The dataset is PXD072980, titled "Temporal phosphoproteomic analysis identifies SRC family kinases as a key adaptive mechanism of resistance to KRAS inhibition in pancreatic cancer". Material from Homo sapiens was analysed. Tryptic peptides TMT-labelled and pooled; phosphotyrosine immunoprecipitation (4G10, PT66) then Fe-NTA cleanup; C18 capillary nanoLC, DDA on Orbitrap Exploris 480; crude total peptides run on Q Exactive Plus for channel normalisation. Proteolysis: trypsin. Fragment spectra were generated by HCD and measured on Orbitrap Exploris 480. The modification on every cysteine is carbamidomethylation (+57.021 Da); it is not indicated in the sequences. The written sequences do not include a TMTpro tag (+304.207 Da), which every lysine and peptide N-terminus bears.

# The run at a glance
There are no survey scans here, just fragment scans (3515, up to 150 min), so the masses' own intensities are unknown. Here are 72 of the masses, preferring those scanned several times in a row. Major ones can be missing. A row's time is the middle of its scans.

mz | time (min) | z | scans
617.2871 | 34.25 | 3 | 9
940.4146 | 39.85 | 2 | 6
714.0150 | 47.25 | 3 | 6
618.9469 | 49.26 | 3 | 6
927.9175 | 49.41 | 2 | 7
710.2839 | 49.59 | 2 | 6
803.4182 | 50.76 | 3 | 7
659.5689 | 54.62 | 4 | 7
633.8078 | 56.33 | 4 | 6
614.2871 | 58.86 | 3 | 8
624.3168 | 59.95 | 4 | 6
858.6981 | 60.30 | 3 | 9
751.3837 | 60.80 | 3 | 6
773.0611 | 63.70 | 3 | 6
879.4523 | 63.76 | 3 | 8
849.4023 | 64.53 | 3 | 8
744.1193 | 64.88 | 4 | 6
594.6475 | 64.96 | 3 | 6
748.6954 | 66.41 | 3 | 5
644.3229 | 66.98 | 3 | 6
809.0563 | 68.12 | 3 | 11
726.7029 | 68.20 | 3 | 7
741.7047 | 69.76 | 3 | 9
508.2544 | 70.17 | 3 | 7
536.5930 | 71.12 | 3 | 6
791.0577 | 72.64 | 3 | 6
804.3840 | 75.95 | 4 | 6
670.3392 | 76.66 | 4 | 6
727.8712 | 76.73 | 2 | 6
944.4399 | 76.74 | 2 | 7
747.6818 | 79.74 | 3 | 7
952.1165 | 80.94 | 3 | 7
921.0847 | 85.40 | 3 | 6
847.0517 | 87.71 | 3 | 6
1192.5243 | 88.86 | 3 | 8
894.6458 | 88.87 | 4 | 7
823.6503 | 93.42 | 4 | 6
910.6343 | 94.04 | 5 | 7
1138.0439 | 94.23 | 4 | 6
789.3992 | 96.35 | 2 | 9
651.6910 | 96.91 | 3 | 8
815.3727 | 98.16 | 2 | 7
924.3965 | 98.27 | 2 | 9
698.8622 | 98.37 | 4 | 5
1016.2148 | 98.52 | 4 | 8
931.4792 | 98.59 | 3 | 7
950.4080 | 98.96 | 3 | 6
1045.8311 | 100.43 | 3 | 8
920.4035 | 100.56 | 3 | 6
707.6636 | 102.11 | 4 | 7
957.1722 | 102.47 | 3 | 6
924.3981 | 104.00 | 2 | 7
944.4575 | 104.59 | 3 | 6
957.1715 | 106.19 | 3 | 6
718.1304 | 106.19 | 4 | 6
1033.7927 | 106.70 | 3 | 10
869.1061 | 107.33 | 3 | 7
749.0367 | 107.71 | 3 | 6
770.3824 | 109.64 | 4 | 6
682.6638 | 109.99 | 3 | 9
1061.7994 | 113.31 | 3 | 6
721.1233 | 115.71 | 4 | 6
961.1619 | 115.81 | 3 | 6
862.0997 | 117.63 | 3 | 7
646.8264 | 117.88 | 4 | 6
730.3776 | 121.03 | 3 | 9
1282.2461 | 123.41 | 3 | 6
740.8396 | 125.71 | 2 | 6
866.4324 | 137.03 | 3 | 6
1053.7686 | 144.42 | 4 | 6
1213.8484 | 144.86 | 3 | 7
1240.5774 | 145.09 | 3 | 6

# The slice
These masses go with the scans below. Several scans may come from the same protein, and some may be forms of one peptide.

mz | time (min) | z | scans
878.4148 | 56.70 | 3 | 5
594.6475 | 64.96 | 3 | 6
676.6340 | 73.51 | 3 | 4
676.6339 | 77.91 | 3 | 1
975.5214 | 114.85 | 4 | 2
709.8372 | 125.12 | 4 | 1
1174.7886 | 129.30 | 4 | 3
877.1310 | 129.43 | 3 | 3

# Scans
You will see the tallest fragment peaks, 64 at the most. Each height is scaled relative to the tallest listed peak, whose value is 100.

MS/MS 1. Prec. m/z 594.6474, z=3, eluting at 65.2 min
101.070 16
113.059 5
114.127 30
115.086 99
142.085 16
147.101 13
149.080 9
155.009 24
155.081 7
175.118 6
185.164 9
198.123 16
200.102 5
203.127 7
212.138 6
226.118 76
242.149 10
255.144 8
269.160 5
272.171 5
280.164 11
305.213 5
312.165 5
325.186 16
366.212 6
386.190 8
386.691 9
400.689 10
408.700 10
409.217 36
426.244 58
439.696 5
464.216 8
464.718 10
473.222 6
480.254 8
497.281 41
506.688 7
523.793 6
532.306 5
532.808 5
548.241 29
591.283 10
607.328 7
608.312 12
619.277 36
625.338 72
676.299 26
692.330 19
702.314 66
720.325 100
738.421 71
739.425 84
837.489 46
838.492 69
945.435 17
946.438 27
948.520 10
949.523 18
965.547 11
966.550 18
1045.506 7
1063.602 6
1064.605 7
Peaks accounted for: 175.118 -> y1 +R | 272.171 -> y2 +P | 426.244 -> y4 +PG | 497.281 -> y5 +A | 625.338 -> y6 +Q | 738.421 -> y7 +I | 837.489 -> y8 +V | 965.547 -> y9 +Q | 548.241 -> b1 +Y(ph) | 619.277 -> b2 +A | 720.325 -> b3 +T | 945.435 -> b5 +PQ | 255.144 -> y2-NH3 | 312.165 -> y3-NH3 | 409.217 -> y4-NH3 | 480.254 -> y5-NH3 | 608.312 -> y6-NH3 | 948.520 -> y9-NH3 | 702.314 -> b3-H2O | 591.283 -> a2 | 692.330 -> a3 | 155.081 -> internal PG | 198.123 -> internal PQ-CO | 200.102 -> internal QA | 226.118 -> internal PQ | 242.149 -> internal IQ | 325.186 -> internal PQV | 101.070 -> immonium Q | 305.213 -> tag ion
Leading candidate: Y(ph)ATPQVIQAPGPR
Probability correct: 0.99

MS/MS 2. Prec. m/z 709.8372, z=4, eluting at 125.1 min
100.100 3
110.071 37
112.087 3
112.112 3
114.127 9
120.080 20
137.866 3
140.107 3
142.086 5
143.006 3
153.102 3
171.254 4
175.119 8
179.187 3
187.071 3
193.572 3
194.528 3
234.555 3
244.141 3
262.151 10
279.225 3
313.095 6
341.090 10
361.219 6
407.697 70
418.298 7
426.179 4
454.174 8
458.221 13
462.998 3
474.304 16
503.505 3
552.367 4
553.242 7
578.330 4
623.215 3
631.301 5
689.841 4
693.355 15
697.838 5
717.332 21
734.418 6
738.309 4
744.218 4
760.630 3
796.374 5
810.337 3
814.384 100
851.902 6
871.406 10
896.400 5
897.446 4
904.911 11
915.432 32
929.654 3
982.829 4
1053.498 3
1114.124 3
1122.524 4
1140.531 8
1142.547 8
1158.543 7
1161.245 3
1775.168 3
Peaks accounted for: 175.119 -> y1 +R | 262.151 -> y2 +S | 1142.547 -> y18++ | 814.384 -> b4 | 244.141 -> y2-H2O | 796.374 -> b4-H2O | 897.446 -> b5-CH4SO | 112.087 -> immonium R-NH3 | 120.080 -> immonium F
Leading candidate: TM(ox)TCFQELVT(ph)FRDVAIDFSR
Probability correct: 0.35
Other possibilities: TM(ox)TCFQELVTFRDVAIDFS(ph)R, probability 0.20

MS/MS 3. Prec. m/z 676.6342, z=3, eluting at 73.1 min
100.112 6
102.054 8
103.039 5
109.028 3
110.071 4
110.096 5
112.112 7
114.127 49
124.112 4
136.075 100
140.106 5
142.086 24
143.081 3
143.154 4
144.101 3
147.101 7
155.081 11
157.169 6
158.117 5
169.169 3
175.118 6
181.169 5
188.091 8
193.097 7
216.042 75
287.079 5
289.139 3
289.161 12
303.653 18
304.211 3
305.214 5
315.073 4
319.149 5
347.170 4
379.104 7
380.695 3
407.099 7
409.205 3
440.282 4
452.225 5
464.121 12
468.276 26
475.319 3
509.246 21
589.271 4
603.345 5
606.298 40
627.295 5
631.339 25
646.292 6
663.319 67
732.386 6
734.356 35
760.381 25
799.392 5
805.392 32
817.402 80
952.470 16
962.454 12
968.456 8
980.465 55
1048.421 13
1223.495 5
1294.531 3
Peaks accounted for: 175.118 -> y1 +R | 289.161 -> y3 +GG | 452.225 -> y4 +Y | 509.246 -> y5 +G | 606.298 -> y6 +P | 303.653 -> y6++ | 663.319 -> y7 +G | 734.356 -> y8 +A | 805.392 -> y9 +A | 1048.421 -> y10 +Y(ph) | 468.276 -> b1 +Y | 631.339 -> b2 +Y | 760.381 -> b3 +E | 817.402 -> b4 +G | 980.465 -> b5 +Y | 1223.495 -> b6 +Y(ph) | 1294.531 -> b7 +A | 589.271 -> y6-NH3 | 646.292 -> y7-NH3 | 799.392 -> b4-H2O | 962.454 -> b5-H2O | 440.282 -> a1 | 603.345 -> a2 | 732.386 -> a3 | 952.470 -> a5 | 143.081 -> internal AA | 155.081 -> internal GP | 287.079 -> internal Y(ph)A-CO | 315.073 -> internal Y(ph)A | 379.104 -> internal YY(ph)-CO | 407.099 -> internal YY(ph) | 464.121 -> internal GYY(ph) | 102.054 -> immonium E | 136.075 -> immonium Y | 216.042 -> immonium Y(ph) | 305.214 -> tag ion
Leading candidate: YYEGYY(ph)AAGPGYGGR
Probability correct: 0.99

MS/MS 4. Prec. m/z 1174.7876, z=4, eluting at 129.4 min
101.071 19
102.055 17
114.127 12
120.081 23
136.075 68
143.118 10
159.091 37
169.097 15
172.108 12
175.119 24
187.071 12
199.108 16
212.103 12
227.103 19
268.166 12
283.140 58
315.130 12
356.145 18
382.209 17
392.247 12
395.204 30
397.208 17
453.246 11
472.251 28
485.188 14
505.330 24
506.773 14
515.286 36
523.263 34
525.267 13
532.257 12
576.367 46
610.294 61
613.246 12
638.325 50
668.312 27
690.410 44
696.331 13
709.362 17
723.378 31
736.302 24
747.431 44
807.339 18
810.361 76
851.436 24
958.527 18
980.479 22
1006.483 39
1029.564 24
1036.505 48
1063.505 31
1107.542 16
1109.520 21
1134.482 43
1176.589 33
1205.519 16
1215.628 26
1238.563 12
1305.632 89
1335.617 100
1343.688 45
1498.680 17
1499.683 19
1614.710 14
Peaks accounted for: 175.119 -> y1 +R | 472.251 -> y4 +PEA | 736.302 -> y6 +PS(ph) | 807.339 -> y7 +A | 1134.482 -> y10 +PTE | 1205.519 -> y11 +A | 810.361 -> b4 | 1006.483 -> b6 +PV | 1063.505 -> b7 +G | 1176.589 -> b8 +L | 1305.632 -> b9 +E | 638.325 -> y6-H3PO4 | 709.362 -> y7-H3PO4 | 1036.505 -> y10-H3PO4 | 1107.542 -> y11-H3PO4 | 268.166 -> internal PAV | 397.208 -> internal GLEP | 525.267 -> internal PAVEQ | 101.071 -> immonium Q | 102.055 -> immonium E
Leading candidate: TDCEPVGLEPAVEQSSAASELAEASSEELAEAPTEAPS(ph)PEAR
Probability correct: 0.90

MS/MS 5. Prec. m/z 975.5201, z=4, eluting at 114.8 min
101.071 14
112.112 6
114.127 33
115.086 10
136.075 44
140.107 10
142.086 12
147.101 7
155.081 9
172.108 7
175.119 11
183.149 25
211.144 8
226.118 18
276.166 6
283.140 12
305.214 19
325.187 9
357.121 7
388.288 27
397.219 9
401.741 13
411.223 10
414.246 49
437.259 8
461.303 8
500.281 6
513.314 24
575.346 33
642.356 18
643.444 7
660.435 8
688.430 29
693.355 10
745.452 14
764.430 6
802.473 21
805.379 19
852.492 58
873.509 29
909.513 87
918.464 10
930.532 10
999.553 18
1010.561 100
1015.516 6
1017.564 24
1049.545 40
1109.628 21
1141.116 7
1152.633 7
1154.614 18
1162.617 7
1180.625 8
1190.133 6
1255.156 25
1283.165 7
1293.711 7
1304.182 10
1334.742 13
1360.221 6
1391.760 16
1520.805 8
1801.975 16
Peaks accounted for: 175.119 -> y1 +R | 414.246 -> y4 +PAA | 513.314 -> y5 +V | 642.356 -> y6 +E | 852.492 -> y8 +PI | 909.513 -> y9 +G | 1010.561 -> y10 +T | 1109.628 -> y11 +V | 1334.742 -> y13 +PQ | 1391.760 -> y14 +G | 1520.805 -> y15 +E | 1801.975 -> y18 +PLA | 1360.221 -> y22++ | 461.303 -> b2 +GV | 575.346 -> b3 +N | 688.430 -> b4 +I | 745.452 -> b5 +G | 802.473 -> b6 +G | 873.509 -> b7 +A | 930.532 -> b8 +G | 1017.564 -> b9 +S | 1180.625 -> b10 +Y | 1293.711 -> b11 +I | 1049.545 -> b14++ +Y(ph)EK | 1154.614 -> b16++ +PL | 1190.133 -> b17++ +A | 1283.165 -> b19++ +EG | 397.219 -> y4-NH3 | 999.553 -> b9-H2O | 1162.617 -> b10-H2O | 660.435 -> a4 | 1152.633 -> a10 | 155.081 -> internal GP | 183.149 -> internal PL-CO | 211.144 -> internal PL | 226.118 -> internal PQ | 283.140 -> internal GPQ | 325.187 -> internal PQV | 357.121 -> internal IY(ph) | 411.223 -> internal PLAE | 643.444 -> internal KPL | 805.379 -> internal Y(ph)EK | 918.464 -> internal IY(ph)EK | 101.071 -> immonium Q | 136.075 -> immonium Y | 305.214 -> tag ion
Leading candidate: GVNIGGAGSYIY(ph)EKPLAEGPQVTGPIEVPAAR
Probability correct: 0.99

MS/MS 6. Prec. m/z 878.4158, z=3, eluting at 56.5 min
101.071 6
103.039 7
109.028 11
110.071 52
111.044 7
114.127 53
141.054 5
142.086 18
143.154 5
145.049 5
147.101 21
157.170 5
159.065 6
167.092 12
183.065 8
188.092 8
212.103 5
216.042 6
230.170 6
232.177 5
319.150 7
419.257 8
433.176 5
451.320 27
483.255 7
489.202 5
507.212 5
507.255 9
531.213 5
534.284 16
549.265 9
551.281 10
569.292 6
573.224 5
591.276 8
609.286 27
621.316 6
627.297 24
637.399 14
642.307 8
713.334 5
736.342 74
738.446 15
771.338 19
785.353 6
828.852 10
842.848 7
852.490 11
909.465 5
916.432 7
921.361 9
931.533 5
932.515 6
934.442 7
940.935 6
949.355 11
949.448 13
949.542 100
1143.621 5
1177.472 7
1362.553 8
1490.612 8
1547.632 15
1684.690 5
Peaks accounted for: 451.320 -> y1 +K | 637.399 -> y2 +W | 738.446 -> y3 +T | 852.490 -> y4 +N | 949.542 -> y5 +P | 1143.621 -> y7 +GH | 949.448 -> y13++ | 419.257 -> b1 +N | 534.284 -> b2 +D | 621.316 -> b3 +S | 736.342 -> b4 +D | 934.442 -> b6 +PT | 1177.472 -> b7 +Y(ph) | 1362.553 -> b9 +GQ | 1490.612 -> b10 +Q | 1547.632 -> b11 +G | 1684.690 -> b12 +H | 842.848 -> b12++ | 931.533 -> y5-H2O | 932.515 -> y5-NH3 | 940.935 -> y13-NH3++ | 916.432 -> b6-H2O | 212.103 -> internal PN | 101.071 -> immonium Q | 110.071 -> immonium H | 216.042 -> immonium Y(ph)
Leading candidate: NDSDPTY(ph)GQQGHPNTWK
Probability correct: 0.99

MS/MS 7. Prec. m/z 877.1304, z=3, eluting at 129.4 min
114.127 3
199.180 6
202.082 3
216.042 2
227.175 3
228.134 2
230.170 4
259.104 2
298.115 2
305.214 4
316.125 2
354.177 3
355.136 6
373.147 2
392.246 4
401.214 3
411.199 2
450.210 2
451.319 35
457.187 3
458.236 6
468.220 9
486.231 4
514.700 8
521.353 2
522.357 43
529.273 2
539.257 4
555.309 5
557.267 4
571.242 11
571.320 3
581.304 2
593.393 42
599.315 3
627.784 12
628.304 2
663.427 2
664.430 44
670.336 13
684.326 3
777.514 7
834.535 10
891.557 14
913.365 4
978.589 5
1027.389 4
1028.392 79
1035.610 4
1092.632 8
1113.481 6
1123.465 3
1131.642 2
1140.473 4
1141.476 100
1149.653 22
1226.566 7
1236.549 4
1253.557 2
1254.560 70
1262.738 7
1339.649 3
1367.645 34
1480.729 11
Peaks accounted for: 451.319 -> y1 +K | 522.357 -> y2 +A | 593.393 -> y3 +A | 664.430 -> y4 +A | 777.514 -> y5 +L | 834.535 -> y6 +G | 891.557 -> y7 +G | 978.589 -> y8 +S | 1035.610 -> y9 +G | 1092.632 -> y10 +G | 1149.653 -> y11 +G | 1262.738 -> y12 +I | 392.246 -> b1 +S | 555.309 -> b2 +Y | 670.336 -> b3 +D | 913.365 -> b4 +Y(ph) | 1028.392 -> b5 +D | 1141.476 -> b6 +L | 1254.560 -> b7 +I | 1367.645 -> b8 +I | 1480.729 -> b9 +I | 1131.642 -> y11-H2O | 1123.465 -> b6-H2O | 1236.549 -> b7-H2O | 1113.481 -> a6 | 1226.566 -> a7 | 1339.649 -> a8 | 199.180 -> internal LI-CO | 202.082 -> internal GGS | 227.175 -> internal LI | 228.134 -> internal IGG | 259.104 -> internal GGGS | 216.042 -> immonium Y(ph) | 305.214 -> tag ion
Leading candidate: SYDY(ph)DLIIIGGGSGGLAAAK
Probability correct: 0.99

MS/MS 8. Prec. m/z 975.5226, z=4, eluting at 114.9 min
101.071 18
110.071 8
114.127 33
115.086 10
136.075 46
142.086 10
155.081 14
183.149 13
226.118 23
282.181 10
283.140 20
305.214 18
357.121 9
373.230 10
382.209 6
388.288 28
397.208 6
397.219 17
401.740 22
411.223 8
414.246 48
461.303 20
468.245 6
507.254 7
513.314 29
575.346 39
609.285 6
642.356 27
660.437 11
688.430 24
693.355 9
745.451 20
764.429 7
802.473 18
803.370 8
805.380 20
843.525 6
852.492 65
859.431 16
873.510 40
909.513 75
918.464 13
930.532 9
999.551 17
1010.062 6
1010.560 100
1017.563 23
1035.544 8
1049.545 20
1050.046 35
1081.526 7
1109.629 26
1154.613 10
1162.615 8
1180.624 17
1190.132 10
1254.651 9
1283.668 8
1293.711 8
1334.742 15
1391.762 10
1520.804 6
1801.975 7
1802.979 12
Same precursor as scan 5 and at about the same time. Recurring here: scan 5's y8, y9, y10, y11, y13, y14, y15 and y18.
Peaks accounted for: 414.246 -> y4 | 513.314 -> y5 +V | 642.356 -> y6 +E | 852.492 -> y8 +PI | 909.513 -> y9 +G | 1010.560 -> y10 +T | 1109.629 -> y11 +V | 1334.742 -> y13 +PQ | 1391.762 -> y14 +G | 1520.804 -> y15 +E | 1801.975 -> y18 +PLA | 461.303 -> b2 +GV | 575.346 -> b3 +N | 688.430 -> b4 +I | 745.451 -> b5 +G | 802.473 -> b6 +G | 873.510 -> b7 +A | 930.532 -> b8 +G | 1017.563 -> b9 +S | 1180.624 -> b10 +Y | 1293.711 -> b11 +I | 1049.545 -> b14++ +Y(ph)EK | 1154.613 -> b16++ +PL | 1190.132 -> b17++ +A | 1254.651 -> b18++ +E | 397.219 -> y4-NH3 | 999.551 -> b9-H2O | 1162.615 -> b10-H2O | 660.437 -> a4 | 155.081 -> internal GP | 226.118 -> internal PQ | 282.181 -> internal PLA | 283.140 -> internal GPQ | 357.121 -> internal IY(ph) | 382.209 -> internal GPQV | 397.208 -> internal GPIE | 411.223 -> internal PLAE | 468.245 -> internal PLAEG | 805.380 -> internal Y(ph)EK | 918.464 -> internal IY(ph)EK | 101.071 -> immonium Q | 136.075 -> immonium Y | 305.214 -> tag ion | 1050.046 -> b14++ M+1 | 1802.979 -> y18 M+1
Leading candidate: GVNIGGAGSYIY(ph)EKPLAEGPQVTGPIEVPAAR
Probability correct: 0.99

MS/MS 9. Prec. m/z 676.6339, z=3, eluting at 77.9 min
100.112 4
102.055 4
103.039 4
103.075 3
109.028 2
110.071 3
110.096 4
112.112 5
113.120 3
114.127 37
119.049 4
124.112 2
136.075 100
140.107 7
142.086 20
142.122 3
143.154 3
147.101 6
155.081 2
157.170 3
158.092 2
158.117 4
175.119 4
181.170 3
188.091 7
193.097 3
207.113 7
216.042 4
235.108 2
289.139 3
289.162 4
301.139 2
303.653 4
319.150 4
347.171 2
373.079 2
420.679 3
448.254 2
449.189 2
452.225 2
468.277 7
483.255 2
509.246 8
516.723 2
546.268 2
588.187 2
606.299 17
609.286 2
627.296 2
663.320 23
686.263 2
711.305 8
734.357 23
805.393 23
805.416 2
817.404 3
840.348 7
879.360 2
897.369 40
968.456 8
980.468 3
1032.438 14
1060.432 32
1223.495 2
The same precursor as scan 3, but 5 min later. A modification may sit on another residue here, which would move the fragments between the two sites. The peaks in common include that scan's y3, y4, y5, y6, y6++, y7, y8 and y9.
Peaks accounted for: 175.119 -> y1 +R | 289.162 -> y3 +GG | 452.225 -> y4 +Y | 509.246 -> y5 +G | 606.299 -> y6 +P | 303.653 -> y6++ | 663.320 -> y7 +G | 734.357 -> y8 +A | 805.393 -> y9 +A | 968.456 -> y10 +Y | 468.277 -> b1 +Y | 711.305 -> b2 +Y(ph) | 840.348 -> b3 +E | 897.369 -> b4 +G | 1060.432 -> b5 +Y | 1223.495 -> b6 +Y | 158.092 -> y1-NH3 | 879.360 -> b4-H2O | 1032.438 -> a5 | 155.081 -> internal GP | 207.113 -> internal YA-CO | 235.108 -> internal YA | 373.079 -> internal Y(ph)E | 102.055 -> immonium E | 136.075 -> immonium Y | 216.042 -> immonium Y(ph)
Leading candidate: YY(ph)EGYYAAGPGYGGR
Probability correct: 0.95

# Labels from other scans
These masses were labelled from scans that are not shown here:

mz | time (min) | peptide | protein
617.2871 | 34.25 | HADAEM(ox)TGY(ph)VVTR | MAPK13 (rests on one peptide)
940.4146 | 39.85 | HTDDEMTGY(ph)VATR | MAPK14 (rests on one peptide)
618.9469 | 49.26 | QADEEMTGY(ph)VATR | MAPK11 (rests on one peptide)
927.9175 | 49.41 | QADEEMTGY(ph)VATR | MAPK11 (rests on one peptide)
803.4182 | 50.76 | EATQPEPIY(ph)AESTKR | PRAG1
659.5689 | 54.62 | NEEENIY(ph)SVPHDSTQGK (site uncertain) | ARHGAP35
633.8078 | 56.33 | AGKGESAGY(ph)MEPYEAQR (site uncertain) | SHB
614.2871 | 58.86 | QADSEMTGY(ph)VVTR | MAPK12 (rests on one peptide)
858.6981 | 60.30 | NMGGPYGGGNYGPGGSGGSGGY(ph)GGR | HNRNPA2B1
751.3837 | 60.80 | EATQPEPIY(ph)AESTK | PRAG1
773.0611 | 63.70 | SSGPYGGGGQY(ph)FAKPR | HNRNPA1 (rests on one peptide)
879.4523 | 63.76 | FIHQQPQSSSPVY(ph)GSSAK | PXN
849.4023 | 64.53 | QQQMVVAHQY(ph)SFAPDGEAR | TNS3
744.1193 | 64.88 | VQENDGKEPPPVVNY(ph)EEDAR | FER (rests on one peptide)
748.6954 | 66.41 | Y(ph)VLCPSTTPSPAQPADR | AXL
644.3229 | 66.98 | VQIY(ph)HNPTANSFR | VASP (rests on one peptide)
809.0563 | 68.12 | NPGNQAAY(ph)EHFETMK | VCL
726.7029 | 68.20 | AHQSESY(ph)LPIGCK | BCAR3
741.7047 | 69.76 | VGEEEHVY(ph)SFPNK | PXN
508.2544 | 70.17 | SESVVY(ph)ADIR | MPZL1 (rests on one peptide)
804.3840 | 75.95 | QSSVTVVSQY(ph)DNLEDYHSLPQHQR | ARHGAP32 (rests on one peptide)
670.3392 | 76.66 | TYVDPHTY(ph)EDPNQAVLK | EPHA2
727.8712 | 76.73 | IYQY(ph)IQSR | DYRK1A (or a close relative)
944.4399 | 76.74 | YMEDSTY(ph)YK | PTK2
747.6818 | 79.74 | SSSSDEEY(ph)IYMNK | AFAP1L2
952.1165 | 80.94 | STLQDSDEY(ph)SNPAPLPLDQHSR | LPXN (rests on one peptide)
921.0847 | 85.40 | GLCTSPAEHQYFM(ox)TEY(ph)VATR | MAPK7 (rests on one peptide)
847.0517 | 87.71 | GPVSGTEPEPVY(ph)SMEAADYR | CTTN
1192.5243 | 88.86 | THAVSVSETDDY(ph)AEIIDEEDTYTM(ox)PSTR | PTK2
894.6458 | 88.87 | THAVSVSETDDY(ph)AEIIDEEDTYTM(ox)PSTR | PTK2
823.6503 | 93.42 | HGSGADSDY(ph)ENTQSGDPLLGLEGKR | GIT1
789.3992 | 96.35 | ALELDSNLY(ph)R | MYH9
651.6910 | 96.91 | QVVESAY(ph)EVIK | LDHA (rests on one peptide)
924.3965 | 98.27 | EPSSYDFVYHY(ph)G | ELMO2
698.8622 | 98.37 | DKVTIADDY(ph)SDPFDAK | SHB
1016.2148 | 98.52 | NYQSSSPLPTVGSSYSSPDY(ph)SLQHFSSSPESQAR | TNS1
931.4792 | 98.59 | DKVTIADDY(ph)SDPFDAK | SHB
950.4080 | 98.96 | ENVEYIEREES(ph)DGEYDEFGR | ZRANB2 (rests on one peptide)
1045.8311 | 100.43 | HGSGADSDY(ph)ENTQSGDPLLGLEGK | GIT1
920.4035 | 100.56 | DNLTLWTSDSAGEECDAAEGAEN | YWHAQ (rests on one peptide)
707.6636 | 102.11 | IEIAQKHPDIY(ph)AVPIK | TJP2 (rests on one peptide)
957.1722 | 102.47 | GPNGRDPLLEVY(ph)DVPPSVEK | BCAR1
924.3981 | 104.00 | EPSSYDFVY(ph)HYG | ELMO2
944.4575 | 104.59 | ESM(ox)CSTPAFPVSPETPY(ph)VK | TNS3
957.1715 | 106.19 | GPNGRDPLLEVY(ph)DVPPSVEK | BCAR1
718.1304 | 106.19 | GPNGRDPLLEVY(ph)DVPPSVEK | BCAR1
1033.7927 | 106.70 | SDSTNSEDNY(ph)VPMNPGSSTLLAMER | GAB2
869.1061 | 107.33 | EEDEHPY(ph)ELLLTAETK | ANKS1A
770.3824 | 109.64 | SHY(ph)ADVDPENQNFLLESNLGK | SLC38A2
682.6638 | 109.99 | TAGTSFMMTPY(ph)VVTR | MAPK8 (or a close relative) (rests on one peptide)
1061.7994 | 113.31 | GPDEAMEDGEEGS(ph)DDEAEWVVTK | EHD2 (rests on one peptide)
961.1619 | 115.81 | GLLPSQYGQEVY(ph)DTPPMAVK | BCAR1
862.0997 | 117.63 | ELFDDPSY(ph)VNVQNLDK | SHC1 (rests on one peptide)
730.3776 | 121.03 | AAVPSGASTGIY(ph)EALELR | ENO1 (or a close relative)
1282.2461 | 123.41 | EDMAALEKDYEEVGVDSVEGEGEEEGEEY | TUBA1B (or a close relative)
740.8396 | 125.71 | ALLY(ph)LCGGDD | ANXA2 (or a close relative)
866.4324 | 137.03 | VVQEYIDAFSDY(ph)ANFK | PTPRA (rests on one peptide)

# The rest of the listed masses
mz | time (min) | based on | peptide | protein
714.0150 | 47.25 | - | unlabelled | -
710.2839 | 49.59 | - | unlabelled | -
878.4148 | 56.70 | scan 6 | NDSDPTY(ph)GQQGHPNTWK | LPP
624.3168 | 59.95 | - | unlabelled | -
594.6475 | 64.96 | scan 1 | Y(ph)ATPQVIQAPGPR | TNK2
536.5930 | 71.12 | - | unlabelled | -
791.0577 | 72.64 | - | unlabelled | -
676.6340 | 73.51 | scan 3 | YYEGYY(ph)AAGPGYGGR | LPP
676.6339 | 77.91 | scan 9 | YY(ph)EGYYAAGPGYGGR | LPP
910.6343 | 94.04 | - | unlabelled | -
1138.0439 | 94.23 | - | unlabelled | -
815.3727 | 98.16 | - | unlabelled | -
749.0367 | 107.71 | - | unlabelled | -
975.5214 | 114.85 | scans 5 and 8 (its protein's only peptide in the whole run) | GVNIGGAGSYIY(ph)EKPLAEGPQVTGPIEVPAAR | CRIP2 (rests on one peptide)
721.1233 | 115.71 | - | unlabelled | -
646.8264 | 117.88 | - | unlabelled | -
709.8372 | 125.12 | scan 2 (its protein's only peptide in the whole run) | TM(ox)TCFQELVT(ph)FRDVAIDFSR (only a guess) | ZNF573, if the peptide is right (rests on one peptide)
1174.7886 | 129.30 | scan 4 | TDCEPVGLEPAVEQSSAASELAEASSEELAEAPTEAPS(ph)PEAR | -
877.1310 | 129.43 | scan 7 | SYDY(ph)DLIIIGGGSGGLAAAK | TXNRD1
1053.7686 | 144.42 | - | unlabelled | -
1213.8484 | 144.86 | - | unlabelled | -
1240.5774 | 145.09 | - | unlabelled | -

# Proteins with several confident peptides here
- Scans 3, 6 and 9: 2 peptides of Lipoma-preferred partner (LPP, Q93052). These scans cover residues 296-327 of its 612 residues.